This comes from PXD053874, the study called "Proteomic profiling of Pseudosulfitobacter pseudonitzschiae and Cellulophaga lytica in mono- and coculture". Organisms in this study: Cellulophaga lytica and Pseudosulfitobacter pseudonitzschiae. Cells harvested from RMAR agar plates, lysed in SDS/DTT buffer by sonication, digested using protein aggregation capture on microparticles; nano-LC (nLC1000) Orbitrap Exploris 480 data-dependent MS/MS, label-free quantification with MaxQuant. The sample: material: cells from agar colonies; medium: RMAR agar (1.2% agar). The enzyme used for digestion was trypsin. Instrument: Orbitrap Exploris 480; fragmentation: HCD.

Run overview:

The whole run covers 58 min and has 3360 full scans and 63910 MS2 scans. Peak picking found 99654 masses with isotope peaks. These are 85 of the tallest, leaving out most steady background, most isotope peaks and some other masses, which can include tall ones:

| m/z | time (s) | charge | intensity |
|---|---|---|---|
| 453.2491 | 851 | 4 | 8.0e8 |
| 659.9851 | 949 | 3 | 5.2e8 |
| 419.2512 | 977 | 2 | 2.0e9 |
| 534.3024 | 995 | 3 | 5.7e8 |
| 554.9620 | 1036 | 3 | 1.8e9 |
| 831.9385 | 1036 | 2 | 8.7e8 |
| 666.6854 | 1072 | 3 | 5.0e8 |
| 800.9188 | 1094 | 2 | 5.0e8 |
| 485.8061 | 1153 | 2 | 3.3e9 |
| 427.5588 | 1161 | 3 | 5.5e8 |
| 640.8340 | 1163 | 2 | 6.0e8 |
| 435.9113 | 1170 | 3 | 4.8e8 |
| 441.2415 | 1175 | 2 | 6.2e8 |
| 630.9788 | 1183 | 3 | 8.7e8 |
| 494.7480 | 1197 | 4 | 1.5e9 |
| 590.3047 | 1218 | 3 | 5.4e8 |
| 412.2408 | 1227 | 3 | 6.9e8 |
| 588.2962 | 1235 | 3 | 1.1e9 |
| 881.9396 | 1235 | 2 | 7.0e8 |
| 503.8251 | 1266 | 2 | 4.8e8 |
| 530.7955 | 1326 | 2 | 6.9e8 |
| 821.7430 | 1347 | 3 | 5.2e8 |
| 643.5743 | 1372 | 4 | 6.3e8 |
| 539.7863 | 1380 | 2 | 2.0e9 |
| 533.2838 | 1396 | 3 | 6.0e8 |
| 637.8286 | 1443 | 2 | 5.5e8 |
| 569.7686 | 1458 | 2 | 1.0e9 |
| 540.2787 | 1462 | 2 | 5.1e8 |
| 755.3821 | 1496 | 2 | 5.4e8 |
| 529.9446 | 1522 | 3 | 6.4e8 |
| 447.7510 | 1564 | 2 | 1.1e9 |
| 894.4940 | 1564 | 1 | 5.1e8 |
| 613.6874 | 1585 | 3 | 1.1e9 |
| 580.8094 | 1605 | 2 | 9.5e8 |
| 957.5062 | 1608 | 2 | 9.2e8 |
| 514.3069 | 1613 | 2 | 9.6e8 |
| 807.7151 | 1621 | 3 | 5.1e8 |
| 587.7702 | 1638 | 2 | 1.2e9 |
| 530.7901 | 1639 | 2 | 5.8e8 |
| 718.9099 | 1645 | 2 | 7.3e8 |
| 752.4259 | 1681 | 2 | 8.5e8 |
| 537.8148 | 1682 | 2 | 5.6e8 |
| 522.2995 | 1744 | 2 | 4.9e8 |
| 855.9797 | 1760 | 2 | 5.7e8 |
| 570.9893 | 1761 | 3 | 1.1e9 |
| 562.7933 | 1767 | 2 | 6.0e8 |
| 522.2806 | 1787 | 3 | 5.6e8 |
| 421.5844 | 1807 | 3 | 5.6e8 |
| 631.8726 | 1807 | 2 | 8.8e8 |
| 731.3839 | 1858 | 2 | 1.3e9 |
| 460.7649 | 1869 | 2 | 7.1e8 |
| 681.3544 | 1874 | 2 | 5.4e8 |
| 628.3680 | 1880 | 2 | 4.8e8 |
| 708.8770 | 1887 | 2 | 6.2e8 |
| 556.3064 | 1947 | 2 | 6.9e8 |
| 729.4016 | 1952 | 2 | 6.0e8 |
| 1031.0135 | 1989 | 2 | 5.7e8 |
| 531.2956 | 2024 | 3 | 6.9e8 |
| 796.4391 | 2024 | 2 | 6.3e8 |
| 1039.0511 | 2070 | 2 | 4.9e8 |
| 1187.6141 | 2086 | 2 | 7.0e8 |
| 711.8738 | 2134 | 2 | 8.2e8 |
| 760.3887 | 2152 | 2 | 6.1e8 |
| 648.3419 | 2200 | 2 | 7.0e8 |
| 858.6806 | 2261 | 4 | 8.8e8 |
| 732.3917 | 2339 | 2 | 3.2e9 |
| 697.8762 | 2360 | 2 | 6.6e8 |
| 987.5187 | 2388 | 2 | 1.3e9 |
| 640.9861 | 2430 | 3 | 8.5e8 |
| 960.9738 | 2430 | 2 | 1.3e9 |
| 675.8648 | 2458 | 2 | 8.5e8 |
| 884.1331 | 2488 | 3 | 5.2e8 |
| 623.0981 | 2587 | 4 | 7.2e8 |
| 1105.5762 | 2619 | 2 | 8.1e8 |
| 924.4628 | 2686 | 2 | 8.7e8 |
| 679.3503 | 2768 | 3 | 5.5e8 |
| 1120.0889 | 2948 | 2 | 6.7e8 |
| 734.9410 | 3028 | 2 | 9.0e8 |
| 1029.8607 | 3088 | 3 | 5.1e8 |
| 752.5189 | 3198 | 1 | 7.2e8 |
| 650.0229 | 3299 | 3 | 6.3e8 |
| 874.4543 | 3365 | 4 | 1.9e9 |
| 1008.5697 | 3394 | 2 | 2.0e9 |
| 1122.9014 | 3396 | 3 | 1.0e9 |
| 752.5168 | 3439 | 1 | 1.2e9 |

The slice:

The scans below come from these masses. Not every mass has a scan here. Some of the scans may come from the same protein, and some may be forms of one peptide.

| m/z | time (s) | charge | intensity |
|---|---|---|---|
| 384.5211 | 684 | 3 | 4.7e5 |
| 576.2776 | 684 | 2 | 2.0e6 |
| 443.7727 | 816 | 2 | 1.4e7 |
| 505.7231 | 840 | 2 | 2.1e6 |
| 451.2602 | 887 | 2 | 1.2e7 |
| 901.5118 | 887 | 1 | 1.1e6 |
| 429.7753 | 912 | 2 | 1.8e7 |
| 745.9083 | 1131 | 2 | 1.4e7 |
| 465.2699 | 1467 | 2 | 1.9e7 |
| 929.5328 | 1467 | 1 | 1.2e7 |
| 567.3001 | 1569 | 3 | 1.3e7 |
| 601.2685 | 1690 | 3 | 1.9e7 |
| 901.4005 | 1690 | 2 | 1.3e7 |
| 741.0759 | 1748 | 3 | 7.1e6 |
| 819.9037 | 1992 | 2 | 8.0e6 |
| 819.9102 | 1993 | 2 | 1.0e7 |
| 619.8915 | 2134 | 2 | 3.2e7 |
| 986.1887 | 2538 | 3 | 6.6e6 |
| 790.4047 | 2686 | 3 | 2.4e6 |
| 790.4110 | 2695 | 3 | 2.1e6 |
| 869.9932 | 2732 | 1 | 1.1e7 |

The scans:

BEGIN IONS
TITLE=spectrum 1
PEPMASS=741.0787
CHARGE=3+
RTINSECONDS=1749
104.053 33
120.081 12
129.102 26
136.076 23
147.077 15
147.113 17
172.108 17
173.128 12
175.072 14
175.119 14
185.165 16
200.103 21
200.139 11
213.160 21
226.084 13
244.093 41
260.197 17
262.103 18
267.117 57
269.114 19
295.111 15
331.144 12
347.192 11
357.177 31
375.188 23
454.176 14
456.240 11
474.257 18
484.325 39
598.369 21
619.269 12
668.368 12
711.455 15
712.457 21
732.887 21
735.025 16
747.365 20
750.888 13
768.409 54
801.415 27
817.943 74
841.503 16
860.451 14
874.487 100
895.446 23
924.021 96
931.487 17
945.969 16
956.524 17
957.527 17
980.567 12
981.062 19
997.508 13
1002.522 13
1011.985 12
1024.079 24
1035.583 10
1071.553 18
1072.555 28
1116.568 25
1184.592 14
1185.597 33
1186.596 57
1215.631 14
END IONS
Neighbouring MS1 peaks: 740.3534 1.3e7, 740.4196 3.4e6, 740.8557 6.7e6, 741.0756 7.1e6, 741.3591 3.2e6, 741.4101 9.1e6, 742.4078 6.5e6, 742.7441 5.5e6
Interpretation: SSSIVIVAEGDKTGKNVFELK [near certain]
Source protein: ATP-dependent 6-phosphofructokinase (pfkA, F0RIS0)
Peak annotations:
874.487,y16^2+
924.021,y17^2+
817.943,y15^2+
768.409,y14^2+
244.093,b3-H2O
357.177,b4-H2O
129.102,y1-H2O
1024.079,y19^2+
375.188,b4
732.887,y13^2+
213.160,IV internal
981.062,y18^2+ iso1
262.103,b3
474.257,b5
260.197,y2
147.113,y1
185.165,IV-CO internal
147.077,a2
175.072,b2
668.368,y12^2+
980.567,y18^2+
120.081,imm(F)
347.192,a4
1035.583,y9
Probably mixed in: MYNDDELNPVLR, charge 2, m/z 739.85; its peaks: y1 175.119, b2 295.111, y4 484.325, y5 598.369, y6 711.455, y10 1184.592

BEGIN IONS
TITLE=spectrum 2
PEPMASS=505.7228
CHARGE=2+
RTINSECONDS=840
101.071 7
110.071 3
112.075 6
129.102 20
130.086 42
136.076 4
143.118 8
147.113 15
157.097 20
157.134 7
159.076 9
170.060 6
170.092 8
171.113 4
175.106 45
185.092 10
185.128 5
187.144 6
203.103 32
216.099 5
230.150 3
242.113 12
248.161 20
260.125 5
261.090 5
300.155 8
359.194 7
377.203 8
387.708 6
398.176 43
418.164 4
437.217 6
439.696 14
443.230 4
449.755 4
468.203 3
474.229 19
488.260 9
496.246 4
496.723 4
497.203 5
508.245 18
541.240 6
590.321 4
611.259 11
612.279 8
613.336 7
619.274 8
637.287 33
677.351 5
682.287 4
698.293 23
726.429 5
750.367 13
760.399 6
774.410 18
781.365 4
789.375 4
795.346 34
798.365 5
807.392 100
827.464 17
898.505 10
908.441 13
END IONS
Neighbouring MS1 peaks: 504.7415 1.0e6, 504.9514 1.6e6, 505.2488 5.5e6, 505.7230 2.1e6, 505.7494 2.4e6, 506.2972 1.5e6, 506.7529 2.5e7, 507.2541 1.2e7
Interpretation: GGTPSC[+71.0371]FDR [very likely]
Source protein: ATP-dependent 6-phosphofructokinase (pfkA, F0RIS0)
Peak annotations:
398.176,y6^2+
795.346,y6
698.293,y5
439.696,y7-H2O^2+
611.259,y4
437.217,y3
497.203,parent-NH3^2+
216.099,b3
496.723,parent-H2O^2+
468.203,y8-H2O^2+
Probably mixed in: TTGIEMETK, charge 2, m/z 505.25; its peaks: y1 147.113, b2 203.103, y2 248.161, b3 260.125, y3 377.203, y4 508.245, y5 637.287, y6 750.367, y7 807.392, y8 908.441

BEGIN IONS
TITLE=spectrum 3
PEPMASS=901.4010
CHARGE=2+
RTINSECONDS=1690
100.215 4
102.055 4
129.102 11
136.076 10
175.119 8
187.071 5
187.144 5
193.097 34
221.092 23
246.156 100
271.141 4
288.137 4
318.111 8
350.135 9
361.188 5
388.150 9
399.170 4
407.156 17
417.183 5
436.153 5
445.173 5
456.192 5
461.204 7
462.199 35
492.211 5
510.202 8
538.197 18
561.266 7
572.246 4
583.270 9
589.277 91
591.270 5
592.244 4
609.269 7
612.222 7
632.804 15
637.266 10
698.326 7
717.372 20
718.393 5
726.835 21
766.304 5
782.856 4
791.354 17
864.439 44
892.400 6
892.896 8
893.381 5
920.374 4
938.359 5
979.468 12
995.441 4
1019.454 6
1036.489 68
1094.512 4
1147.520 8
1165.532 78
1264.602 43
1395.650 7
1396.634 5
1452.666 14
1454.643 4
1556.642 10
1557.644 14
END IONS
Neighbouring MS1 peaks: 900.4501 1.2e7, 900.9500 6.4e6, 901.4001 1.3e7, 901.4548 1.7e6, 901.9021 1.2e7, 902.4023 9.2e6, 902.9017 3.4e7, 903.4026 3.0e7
Interpretation: GYEGMVEGDFKPMDAR [near certain]
Source protein: ATP-dependent 6-phosphofructokinase (pfkA, F0RIS0)
Peak annotations:
246.156,y2
589.277,y5
1165.532,y10
1036.489,y9
864.439,y7
1264.602,y11
193.097,a2
221.092,b2
726.835,y13^2+
717.372,y6
538.197,b5
791.354,y14^2+
407.156,b4
632.804,y11^2+
1557.644,b14 iso1
1452.666,y13
979.468,y8
1556.642,b14
136.076,imm(Y)
637.266,b6
350.135,b3
583.270,y10^2+
510.202,a5
175.119,y1
318.111,EGM internal
892.896,parent-H2O^2+ iso1
1147.520,y10-H2O
609.269,a6
1395.650,y12
698.326,y12^2+
892.400,parent-H2O^2+
1019.454,y9-NH3
938.359,b9
766.304,b7
187.071,EG internal
417.183,EGMV internal
572.246,y5-NH3
102.055,imm(E)
288.137,GMV internal

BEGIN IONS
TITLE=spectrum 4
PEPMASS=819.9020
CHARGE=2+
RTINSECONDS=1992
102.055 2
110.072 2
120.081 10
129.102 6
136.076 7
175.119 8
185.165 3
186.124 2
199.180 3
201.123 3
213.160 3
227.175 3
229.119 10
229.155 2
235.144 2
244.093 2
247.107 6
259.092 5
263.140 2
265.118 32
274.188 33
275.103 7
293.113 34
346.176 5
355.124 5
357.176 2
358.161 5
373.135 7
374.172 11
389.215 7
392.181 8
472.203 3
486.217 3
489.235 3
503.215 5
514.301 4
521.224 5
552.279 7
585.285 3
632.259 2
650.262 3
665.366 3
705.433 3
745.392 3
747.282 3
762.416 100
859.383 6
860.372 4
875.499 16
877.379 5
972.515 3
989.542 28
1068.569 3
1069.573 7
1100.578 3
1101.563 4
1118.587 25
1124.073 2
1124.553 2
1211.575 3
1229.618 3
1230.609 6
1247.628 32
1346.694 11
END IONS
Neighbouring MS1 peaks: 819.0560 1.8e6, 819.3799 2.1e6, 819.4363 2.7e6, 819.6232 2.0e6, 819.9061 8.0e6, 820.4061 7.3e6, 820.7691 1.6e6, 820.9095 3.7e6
Interpretation: EYVEENLPIYDVR [very likely]
Source protein: ATP-dependent 6-phosphofructokinase (pfkA, F0RIS0)
Peak annotations:
762.416,y6
293.113,b2
274.188,y2
265.118,a2
1247.628,y10
989.542,y8
1118.587,y9
875.499,y7
374.172,b3-H2O
1346.694,y11
229.119,VE internal
392.181,b3
175.119,y1
136.076,imm(Y)
552.279,y4
389.215,y3
275.103,b2-H2O
373.135,EEN internal
859.383,b7-H2O
1230.609,y10-NH3
355.124,EEN-H2O internal
503.215,b4-H2O
259.092,EE internal
521.224,b4
358.161,VEE internal
860.372,b7-NH3
1101.563,y9-NH3
665.366,y5
745.392,y6-NH3
972.515,y8-NH3
1229.618,y10-H2O
472.203,VEEN internal
650.262,b5
201.123,VE-CO internal
489.235,PIYD internal
486.217,EENL internal
1100.578,y9-H2O
747.282,b6-NH3
244.093,EN internal
357.176,ENL internal
263.140,YV internal
632.259,b5-H2O
102.055,a1
235.144,YV-CO internal

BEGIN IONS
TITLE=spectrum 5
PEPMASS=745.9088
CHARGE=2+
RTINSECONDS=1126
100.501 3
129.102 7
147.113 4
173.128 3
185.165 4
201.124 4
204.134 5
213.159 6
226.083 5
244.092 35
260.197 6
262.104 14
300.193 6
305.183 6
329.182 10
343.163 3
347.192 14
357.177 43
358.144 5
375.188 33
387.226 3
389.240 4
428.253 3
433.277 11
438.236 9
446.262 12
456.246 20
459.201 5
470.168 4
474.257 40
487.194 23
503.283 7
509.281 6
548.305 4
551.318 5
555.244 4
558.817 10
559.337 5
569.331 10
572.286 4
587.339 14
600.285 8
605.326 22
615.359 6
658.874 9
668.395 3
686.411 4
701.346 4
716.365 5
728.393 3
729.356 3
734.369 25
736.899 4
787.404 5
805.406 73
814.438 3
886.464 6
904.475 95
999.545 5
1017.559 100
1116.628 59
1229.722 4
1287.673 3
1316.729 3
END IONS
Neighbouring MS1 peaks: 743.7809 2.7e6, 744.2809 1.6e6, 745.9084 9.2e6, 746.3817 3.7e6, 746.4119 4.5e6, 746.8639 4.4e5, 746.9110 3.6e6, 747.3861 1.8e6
Compared with scan 1, this peptide measures about 730.41 Da lighter. Shared peaks include scan 1's b3, b4, b5 and y1. Shifted by that mass, divided by the ion's charge: that scan's y16^2+ to 509.281 (y10^2+ here), y17^2+ to 558.817 (y11^2+ here), y18^2+ to 615.359 (y12^2+ here), y19^2+ to 658.874 (y13^2+ here).
Interpretation: SSSIVIVAEGDKTGK [near certain]
Source protein: ATP-dependent 6-phosphofructokinase (pfkA, F0RIS0)
Peak annotations:
1017.559,y10
904.475,y9
805.406,y8
1116.628,y11
357.177,b4-H2O
474.257,b5
244.092,b3-H2O
375.188,b4
734.369,y7
605.326,y6
456.246,b5-H2O
587.339,b6
262.104,b3
347.192,a4
446.262,a5
433.277,y4
569.331,b6-H2O
558.817,y11^2+
658.874,y13^2+
129.102,y1-H2O
615.359,y12^2+
305.183,y3
886.464,y9-H2O
300.193,SIV internal
213.159,IV internal
509.281,y10^2+
204.134,y2
716.365,y7-H2O
999.545,y10-H2O
147.113,y1
1229.722,y12
686.411,b7
736.899,parent-H2O^2+
548.305,y5
201.124,SI internal
185.165,IV-CO internal
173.128,SI-CO internal
668.395,b7-H2O
387.226,SSIV internal
1287.673,b13

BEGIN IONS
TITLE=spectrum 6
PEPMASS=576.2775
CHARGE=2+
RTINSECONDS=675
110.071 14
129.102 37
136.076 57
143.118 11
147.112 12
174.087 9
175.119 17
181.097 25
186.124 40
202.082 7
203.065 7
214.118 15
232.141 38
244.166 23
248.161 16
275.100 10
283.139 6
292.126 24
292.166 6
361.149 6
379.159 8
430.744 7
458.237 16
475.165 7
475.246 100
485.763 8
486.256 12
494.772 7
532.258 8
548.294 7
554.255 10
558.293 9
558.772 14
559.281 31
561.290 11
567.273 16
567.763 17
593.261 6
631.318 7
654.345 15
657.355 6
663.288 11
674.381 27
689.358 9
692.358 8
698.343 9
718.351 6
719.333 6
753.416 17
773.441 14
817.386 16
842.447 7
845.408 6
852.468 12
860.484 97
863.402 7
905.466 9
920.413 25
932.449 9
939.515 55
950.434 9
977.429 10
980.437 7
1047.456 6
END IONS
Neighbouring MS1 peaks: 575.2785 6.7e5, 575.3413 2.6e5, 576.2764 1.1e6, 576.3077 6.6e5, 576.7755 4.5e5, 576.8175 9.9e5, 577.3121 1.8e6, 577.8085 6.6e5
Interpretation: SDSFRTPEGR [near certain]
Source protein: ATP-dependent 6-phosphofructokinase (pfkA, F0RIS0)
Peak annotations:
475.246,y8^2+
232.141,y2
559.281,y5
920.413,b8
175.119,y1
567.763,parent-NH3^2+
458.237,y4
567.273,parent-H2O^2+
977.429,b9
932.449,y8-NH3
203.065,b2
593.261,b5
Probably mixed in: NVSVVYKDTK, charge 2, m/z 576.82; its peaks: y1 147.112, b2 214.118, y2 248.161, y5 654.345, y6 753.416, b8 905.466, y8 939.515

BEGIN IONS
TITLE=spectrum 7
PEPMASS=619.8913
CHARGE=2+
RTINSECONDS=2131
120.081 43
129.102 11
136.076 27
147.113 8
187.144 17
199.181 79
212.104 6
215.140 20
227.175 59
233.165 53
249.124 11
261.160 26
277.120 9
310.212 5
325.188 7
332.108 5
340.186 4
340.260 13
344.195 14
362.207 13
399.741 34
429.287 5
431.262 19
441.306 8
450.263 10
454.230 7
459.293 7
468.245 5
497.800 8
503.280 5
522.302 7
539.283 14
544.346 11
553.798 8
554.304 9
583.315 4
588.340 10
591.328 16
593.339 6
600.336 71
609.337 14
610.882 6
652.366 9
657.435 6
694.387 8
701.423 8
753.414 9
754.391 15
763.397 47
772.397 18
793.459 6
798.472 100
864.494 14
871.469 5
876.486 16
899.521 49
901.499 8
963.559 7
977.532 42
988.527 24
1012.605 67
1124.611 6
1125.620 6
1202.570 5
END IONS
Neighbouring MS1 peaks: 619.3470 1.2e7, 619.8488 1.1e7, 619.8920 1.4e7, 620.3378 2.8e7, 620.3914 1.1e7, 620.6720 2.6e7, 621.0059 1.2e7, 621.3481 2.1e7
Interpretation: LILTPIEQAIK [near certain]
Source protein: ATP-dependent 6-phosphofructokinase (pfkA, F0RIS0)
Peak annotations:
798.472,y7
199.181,a2
1012.605,y9
227.175,b2
899.521,y8
399.741,y7^2+
539.283,PIEQA internal
340.260,b3
129.102,y1-H2O
588.340,y5
450.263,y8^2+
652.366,PIEQAI internal
497.800,y9-H2O^2+
147.113,y1
441.306,b4
701.423,y6
459.293,y4
610.882,parent-H2O^2+
468.245,PIEQ internal
340.186,PIE internal
Probably mixed in: HLVTASYVSDELLGLNK, charge 3, m/z 620.34; its peaks: y4 431.262, b5 522.302, y5 544.346, b6 609.337, b7 772.397, b8 871.469, y8 901.499, y9 988.527, b11 1202.570

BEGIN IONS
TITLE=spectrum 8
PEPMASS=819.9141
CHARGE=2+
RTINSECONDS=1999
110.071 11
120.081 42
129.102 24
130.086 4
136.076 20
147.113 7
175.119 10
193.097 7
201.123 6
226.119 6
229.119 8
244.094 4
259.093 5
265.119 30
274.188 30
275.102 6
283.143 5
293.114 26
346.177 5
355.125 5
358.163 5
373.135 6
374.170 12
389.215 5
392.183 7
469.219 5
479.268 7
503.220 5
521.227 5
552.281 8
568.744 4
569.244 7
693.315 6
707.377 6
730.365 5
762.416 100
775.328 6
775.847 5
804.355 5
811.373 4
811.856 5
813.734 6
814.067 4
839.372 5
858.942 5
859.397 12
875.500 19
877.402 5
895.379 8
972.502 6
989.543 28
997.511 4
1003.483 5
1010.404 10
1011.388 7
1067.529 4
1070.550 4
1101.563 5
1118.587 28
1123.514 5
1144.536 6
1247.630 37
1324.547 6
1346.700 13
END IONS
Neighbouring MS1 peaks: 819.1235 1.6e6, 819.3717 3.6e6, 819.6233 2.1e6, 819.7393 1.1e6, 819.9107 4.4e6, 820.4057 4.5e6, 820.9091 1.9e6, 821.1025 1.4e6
The same precursor as scan 4 and at about the same time. Recurring here: that scan's y3, y4, y6, y7, y8, y9, y10 and y11.
Interpretation: EYVEENLPIYDVR [very likely]
Source protein: ATP-dependent 6-phosphofructokinase (pfkA, F0RIS0)
Peak annotations:
762.416,y6
1247.630,y10
265.119,a2
274.188,y2
1118.587,y9
989.543,y8
293.114,b2
136.076,imm(Y)
875.500,y7
1346.700,y11
374.170,b3-H2O
175.119,y1
229.119,VE internal
552.281,y4
392.183,b3
275.102,b2-H2O
373.135,EEN internal
201.123,VE-CO internal
355.125,EEN-H2O internal
1101.563,y9-NH3
521.227,b4
877.402,b7
389.215,y3
259.093,EE internal
503.220,b4-H2O
358.163,VEE internal
244.094,EN internal

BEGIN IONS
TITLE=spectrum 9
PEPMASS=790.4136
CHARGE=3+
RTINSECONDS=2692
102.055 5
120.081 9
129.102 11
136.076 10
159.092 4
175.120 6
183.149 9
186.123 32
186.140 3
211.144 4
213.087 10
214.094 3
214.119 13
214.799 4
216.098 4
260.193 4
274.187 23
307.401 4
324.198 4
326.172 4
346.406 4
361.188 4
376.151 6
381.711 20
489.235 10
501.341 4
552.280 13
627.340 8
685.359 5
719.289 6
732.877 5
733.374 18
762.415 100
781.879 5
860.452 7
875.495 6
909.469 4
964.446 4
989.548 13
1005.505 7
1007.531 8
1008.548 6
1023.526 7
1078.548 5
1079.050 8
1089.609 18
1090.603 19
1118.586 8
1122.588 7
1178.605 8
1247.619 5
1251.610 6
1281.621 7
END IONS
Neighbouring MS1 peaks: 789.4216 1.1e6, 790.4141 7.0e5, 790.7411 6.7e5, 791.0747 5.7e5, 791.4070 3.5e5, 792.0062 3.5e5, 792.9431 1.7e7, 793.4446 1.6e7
Against scan 8, this peptide measures about 730.41 Da heavier. Recurring here: that scan's y1, y2, y4, y6, y7, y8, y9 and y10. Moved by the same mass: that scan's b2 to 1023.526 (b8 here), b3 to 1122.588 (b9 here), b4 to 1251.610 (b10 here).
Interpretation: NVFELKEYVEENLPIYDVR [very likely]
Source protein: ATP-dependent 6-phosphofructokinase (pfkA, F0RIS0)
Peak annotations:
762.415,y6
186.123,a2
274.187,y2
381.711,y6^2+
214.119,b2
989.548,y8
552.280,y4
136.076,imm(Y)
489.235,PIYD internal
183.149,LP-CO internal
120.081,imm(F)
1079.050,y17^2+ iso1
1118.586,y9
1122.588,b9
860.452,b7
1005.505,b8-H2O
1023.526,b8
175.120,y1
875.495,y7
1251.610,b10
102.055,imm(E)
1247.619,y10
1078.548,y17^2+
909.469,b15^2+
211.144,LP internal
361.188,b3

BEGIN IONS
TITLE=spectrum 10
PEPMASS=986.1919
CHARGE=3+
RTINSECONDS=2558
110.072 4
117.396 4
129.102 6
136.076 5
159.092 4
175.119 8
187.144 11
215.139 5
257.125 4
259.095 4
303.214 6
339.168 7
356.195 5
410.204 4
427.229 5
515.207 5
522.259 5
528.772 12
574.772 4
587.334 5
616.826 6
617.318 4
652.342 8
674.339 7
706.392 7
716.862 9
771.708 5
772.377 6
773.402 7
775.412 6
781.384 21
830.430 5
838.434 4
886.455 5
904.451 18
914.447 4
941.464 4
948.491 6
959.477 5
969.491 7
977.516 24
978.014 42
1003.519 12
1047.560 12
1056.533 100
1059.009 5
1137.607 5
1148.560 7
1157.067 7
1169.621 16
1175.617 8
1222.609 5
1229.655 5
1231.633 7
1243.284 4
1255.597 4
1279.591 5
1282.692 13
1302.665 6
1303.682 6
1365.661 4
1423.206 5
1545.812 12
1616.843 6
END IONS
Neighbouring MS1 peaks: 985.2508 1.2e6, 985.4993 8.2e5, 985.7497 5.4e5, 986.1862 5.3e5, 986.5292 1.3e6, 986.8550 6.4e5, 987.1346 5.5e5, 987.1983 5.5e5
Interpretation: DVGHIALNAGVGAGAEEILIPEENLGLER [very likely]
Source protein: ATP-dependent 6-phosphofructokinase (pfkA, F0RIS0)
Peak annotations:
1056.533,y9
781.384,b17^2+
1169.621,y10
1282.692,y11
1047.560,b11
528.772,y9^2+
716.862,b16^2+
175.119,y1
1175.617,b13
652.342,b15^2+
706.392,b7
772.377,b17-H2O^2+
948.491,b10
1303.682,b15
616.826,b14^2+
830.430,y7
959.477,y8
356.195,LNAG internal
522.259,b5
110.072,imm(H)
257.125,GAGA internal
259.095,EE internal
941.464,y8-H2O

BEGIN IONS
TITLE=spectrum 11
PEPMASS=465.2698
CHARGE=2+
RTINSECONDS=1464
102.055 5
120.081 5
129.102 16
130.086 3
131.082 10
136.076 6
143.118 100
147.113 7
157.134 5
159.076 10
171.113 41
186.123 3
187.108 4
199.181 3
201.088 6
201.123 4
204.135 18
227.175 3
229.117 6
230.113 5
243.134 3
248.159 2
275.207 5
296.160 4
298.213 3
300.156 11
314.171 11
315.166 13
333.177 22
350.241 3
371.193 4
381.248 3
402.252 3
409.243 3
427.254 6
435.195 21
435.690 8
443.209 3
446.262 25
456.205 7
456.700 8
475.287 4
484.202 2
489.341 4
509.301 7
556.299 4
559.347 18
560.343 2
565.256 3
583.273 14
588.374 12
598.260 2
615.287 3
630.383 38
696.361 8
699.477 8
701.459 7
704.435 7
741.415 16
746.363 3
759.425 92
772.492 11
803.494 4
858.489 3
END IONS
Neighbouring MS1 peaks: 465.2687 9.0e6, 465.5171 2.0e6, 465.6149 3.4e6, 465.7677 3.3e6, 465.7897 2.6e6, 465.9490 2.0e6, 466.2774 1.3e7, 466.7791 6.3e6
Interpretation: AVEALLEGK [near certain]
Source protein: ATP-dependent 6-phosphofructokinase (pfkA, F0RIS0)
Peak annotations:
143.118,a2
759.425,y7
171.113,b2
630.383,y6
446.262,y4
333.177,y3
204.135,y2
559.347,y5
129.102,y1-H2O
741.415,y7-H2O
315.166,y3-H2O
314.171,EAL internal
300.156,b3
147.113,y1
201.088,EA internal
427.254,EALL internal
229.117,VE internal
102.055,imm(E)
187.108,y2-NH3
371.193,b4
201.123,VE-CO internal
296.160,EAL-H2O internal
243.134,LE internal
186.123,y2-H2O
858.489,y8
227.175,LL internal
298.213,ALL internal
199.181,LL-CO internal
130.086,y1-NH3

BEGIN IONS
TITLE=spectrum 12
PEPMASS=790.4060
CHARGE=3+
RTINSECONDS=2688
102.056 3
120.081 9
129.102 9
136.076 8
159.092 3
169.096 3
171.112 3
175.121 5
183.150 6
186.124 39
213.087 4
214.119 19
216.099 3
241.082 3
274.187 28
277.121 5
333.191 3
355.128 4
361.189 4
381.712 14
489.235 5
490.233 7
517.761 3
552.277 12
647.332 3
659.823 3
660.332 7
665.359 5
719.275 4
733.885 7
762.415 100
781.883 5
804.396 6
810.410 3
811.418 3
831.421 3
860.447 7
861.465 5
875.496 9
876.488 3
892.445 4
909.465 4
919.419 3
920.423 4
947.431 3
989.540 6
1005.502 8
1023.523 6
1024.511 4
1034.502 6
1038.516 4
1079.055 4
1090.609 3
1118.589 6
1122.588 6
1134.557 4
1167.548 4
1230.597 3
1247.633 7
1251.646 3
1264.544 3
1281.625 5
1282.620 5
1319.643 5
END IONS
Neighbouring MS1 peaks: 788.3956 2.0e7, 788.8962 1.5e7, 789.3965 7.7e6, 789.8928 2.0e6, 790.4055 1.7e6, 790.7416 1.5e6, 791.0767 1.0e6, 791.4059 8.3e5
Same precursor as scan 9 and at about the same time. Recurring here: scan 9's y2, y4, y6, y6^2+, y7, y8, y9 and y10.
Interpretation: NVFELKEYVEENLPIYDVR [near certain]
Source protein: ATP-dependent 6-phosphofructokinase (pfkA, F0RIS0)
Peak annotations:
762.415,y6
186.124,a2
274.187,y2
214.119,b2
381.712,y6^2+
552.277,y4
120.081,imm(F)
875.496,y7
1005.502,b8-H2O
136.076,imm(Y)
1247.633,y10
490.233,b4
860.447,b7
1122.588,b9
1023.523,b8
989.540,y8
1118.589,y9
804.396,b13^2+
489.235,PIYD internal
277.121,FE internal
665.359,y5
175.121,y1
909.465,b15^2+
361.189,b3
1251.646,b10
1230.597,y10-NH3
333.191,y5^2+
102.056,imm(E)

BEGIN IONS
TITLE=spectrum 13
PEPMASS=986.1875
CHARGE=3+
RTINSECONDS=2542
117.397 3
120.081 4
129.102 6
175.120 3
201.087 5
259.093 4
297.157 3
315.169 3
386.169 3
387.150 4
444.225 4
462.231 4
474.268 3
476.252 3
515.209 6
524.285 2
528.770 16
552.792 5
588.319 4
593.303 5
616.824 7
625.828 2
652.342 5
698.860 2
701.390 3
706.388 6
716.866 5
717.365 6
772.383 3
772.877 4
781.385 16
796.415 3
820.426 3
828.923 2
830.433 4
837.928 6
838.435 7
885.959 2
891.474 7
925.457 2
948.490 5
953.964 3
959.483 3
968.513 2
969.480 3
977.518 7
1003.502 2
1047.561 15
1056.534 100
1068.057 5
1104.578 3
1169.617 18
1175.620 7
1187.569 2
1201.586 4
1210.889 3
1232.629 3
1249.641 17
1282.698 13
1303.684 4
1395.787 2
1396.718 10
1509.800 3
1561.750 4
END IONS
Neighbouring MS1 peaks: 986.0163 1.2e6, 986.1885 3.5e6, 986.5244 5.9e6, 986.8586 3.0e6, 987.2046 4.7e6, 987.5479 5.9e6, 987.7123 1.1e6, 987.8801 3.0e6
The same precursor as scan 10 and at about the same time. Shared peaks include that scan's b17^2+, y1, y7, y8, y9, y9^2+, y10 and y11.
Interpretation: DVGHIALNAGVGAGAEEILIPEENLGLER [near certain]
Source protein: ATP-dependent 6-phosphofructokinase (pfkA, F0RIS0)
Peak annotations:
1056.534,y9
1169.617,y10
528.770,y9^2+
781.385,b17^2+
1047.561,b11
1282.698,y11
1175.620,b13
891.474,b9
838.435,b18^2+ iso1
616.824,b14^2+
717.365,b16^2+ iso1
706.388,b7
837.928,b18^2+
201.087,AE internal
716.866,b16^2+
948.490,b10
652.342,b15^2+
593.303,b6
552.792,b12^2+
830.433,y7
387.150,GAEE internal
772.877,b17-NH3^2+
259.093,EE internal
1303.684,b15
588.319,b13^2+
1561.750,b17
820.426,b8
772.383,b17-H2O^2+
1232.629,b14
959.483,y8
1104.578,b12
297.157,b6^2+
701.390,y6
474.268,y4
175.120,y1
828.923,b18-H2O^2+
524.285,b11^2+
885.959,b19-NH3^2+
1395.787,y12

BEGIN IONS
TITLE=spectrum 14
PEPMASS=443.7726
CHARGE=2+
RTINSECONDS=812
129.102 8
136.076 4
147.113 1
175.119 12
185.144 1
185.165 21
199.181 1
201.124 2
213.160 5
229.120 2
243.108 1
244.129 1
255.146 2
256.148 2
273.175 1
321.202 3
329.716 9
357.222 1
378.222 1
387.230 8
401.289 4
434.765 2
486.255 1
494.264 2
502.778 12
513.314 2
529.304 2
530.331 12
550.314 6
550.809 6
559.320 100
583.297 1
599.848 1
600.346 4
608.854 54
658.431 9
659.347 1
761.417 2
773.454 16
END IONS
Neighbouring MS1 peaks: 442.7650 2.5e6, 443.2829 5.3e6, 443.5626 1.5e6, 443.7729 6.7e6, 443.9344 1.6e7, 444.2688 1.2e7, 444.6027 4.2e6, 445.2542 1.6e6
Interpretation: IDKELIR [near certain]
Source protein: ATP-dependent 6-phosphofructokinase (pfkA, F0RIS0)
Peak annotations:
773.454,y6
175.119,y1
530.331,y4
329.716,y5^2+
658.431,y5
387.230,y6^2+
401.289,y3
321.202,y5-NH3^2+
201.124,a2
229.120,b2
434.765,parent-H2O^2+
486.255,b4
378.222,y6-H2O^2+

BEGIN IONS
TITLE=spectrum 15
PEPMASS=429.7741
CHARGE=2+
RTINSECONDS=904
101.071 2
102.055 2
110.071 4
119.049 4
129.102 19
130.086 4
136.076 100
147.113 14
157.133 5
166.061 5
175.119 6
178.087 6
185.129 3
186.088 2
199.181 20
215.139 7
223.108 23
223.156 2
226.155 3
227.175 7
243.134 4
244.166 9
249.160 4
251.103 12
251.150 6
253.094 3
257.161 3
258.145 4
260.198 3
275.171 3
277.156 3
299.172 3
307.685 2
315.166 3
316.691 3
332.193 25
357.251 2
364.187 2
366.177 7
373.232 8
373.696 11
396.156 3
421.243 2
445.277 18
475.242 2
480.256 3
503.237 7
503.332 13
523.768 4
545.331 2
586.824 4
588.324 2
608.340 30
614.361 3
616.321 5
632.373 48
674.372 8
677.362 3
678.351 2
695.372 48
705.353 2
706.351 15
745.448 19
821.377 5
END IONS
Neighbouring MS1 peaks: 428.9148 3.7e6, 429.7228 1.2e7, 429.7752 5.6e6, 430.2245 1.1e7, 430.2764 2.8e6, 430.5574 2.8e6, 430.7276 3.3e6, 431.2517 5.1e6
Interpretation: LLESLKR [toss-up]
Source protein: ATP-dependent 6-phosphofructokinase (pfkA, F0RIS0), if the peptide is right
Peak annotations:
632.373,y5
199.181,a2
745.448,y6
503.332,y4
373.232,y6^2+
227.175,b2
175.119,y1
614.361,y5-H2O
316.691,y5^2+
307.685,y5-H2O^2+
102.055,imm(E)
Probably mixed in: YSYIGQK, charge 2, m/z 429.72; its peaks: y1 147.113, b2 251.103, y2 275.171, y3 332.193, y4 445.277, y5 608.340, y6 695.372

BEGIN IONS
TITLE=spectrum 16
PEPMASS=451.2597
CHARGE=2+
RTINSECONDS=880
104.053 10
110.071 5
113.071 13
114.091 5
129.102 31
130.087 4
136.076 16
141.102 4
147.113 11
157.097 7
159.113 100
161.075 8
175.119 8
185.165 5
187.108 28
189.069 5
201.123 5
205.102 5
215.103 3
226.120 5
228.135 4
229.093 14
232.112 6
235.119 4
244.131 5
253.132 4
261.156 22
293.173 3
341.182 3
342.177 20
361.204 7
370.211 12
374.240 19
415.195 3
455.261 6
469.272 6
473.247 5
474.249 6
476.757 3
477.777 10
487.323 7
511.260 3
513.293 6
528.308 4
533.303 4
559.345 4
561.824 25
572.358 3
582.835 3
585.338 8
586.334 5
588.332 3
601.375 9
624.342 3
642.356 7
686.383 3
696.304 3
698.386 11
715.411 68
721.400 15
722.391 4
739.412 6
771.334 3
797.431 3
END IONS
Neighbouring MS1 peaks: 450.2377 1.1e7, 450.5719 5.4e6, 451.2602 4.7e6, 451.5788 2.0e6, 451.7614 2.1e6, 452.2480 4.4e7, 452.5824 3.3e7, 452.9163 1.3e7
Interpretation: SVNNIINK [very likely] / VSNNIINK [long shot]
Source protein: ATP-dependent 6-phosphofructokinase (pfkA, F0RIS0)
Peak annotations (top candidate):
159.113,a2
715.411,y6
129.102,y1-H2O
187.108,b2
261.156,y2
342.177,NNI internal
374.240,y3
229.093,NN internal
147.113,y1
698.386,y6-NH3
487.323,y4
455.261,NNII internal
244.131,y2-NH3
130.087,y1-NH3
228.135,NI internal
415.195,b4
624.342,b6-NH3

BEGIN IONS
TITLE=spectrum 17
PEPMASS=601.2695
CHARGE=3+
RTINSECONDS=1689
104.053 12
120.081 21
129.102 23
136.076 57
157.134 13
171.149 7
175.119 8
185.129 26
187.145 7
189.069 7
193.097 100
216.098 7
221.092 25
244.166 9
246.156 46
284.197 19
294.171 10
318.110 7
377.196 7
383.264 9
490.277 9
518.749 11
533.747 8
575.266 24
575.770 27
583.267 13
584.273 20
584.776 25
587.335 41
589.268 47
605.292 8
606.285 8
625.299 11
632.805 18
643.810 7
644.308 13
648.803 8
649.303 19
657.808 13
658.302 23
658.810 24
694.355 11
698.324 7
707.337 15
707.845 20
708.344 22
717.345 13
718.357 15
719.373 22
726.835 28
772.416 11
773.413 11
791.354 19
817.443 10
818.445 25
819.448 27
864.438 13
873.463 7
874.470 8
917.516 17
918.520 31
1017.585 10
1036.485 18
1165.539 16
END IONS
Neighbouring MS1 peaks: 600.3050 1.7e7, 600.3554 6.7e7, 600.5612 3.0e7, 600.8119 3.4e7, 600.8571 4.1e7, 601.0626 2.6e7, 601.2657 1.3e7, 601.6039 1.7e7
Same neutral mass as scan 3, at another charge and at about the same time. Shared peaks include scan 3's y7, y9, y10, y10^2+, y11^2+, y12^2+, y13^2+ and y14^2+.
Interpretation: GYEGMVEGDFKPMDAR [near certain]
Source protein: ATP-dependent 6-phosphofructokinase (pfkA, F0RIS0)
Peak annotations:
193.097,a2
136.076,imm(Y)
589.268,y5
246.156,y2
726.835,y13^2+
221.092,b2
120.081,imm(F)
791.354,y14^2+
632.805,y11^2+
1036.485,y9
1165.539,y10
864.438,y7
583.267,y10^2+
104.053,imm(M)
518.749,y9^2+
175.119,y1
318.110,EGM internal
698.324,y12^2+
Probably mixed in: ALVVVLDNAASK, charge 2, m/z 600.36; its peaks: b2 185.129, b3 284.197, b4 383.264, y6 605.292, y8 817.443

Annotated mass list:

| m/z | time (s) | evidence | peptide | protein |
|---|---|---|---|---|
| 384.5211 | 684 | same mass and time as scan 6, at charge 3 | SDSFRTPEGR | pfkA |
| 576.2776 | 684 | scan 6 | SDSFRTPEGR | pfkA |
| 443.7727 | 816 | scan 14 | IDKELIR | pfkA |
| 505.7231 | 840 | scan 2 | GGTPSC[+71.0371]FDR | pfkA |
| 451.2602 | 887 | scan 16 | SVNNIINK | pfkA |
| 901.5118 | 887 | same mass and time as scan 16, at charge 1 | SVNNIINK | pfkA |
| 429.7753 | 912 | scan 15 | LLESLKR (uncertain) | pfkA, if the peptide is right |
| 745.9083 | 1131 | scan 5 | SSSIVIVAEGDKTGK | pfkA |
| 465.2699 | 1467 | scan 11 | AVEALLEGK | pfkA |
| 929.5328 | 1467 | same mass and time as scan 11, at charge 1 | AVEALLEGK | pfkA |
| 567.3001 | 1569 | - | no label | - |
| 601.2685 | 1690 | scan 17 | GYEGMVEGDFKPMDAR | pfkA |
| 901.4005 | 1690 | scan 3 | GYEGMVEGDFKPMDAR | pfkA |
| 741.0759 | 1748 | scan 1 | SSSIVIVAEGDKTGKNVFELK | pfkA |
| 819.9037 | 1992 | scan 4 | EYVEENLPIYDVR | pfkA |
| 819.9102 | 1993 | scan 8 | EYVEENLPIYDVR | pfkA |
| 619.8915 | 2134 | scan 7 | LILTPIEQAIK | pfkA |
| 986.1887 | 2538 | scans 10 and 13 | DVGHIALNAGVGAGAEEILIPEENLGLER | pfkA |
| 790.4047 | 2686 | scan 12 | NVFELKEYVEENLPIYDVR | pfkA |
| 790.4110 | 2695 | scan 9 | NVFELKEYVEENLPIYDVR | pfkA |
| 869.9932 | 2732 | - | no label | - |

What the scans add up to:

- Scans 1, 2, 3, 4, 5, 6, 7, 8, 9, 10, 11, 12, 13, 14, 16 and 17: 12 peptides of ATP-dependent 6-phosphofructokinase (pfkA, F0RIS0). These scans cover residues 44-67, 77-86, 177-205, 219-252, 262-270, 280-288, 300-310 and 315-321 of its 328 residues. Scan 15 may belong here too.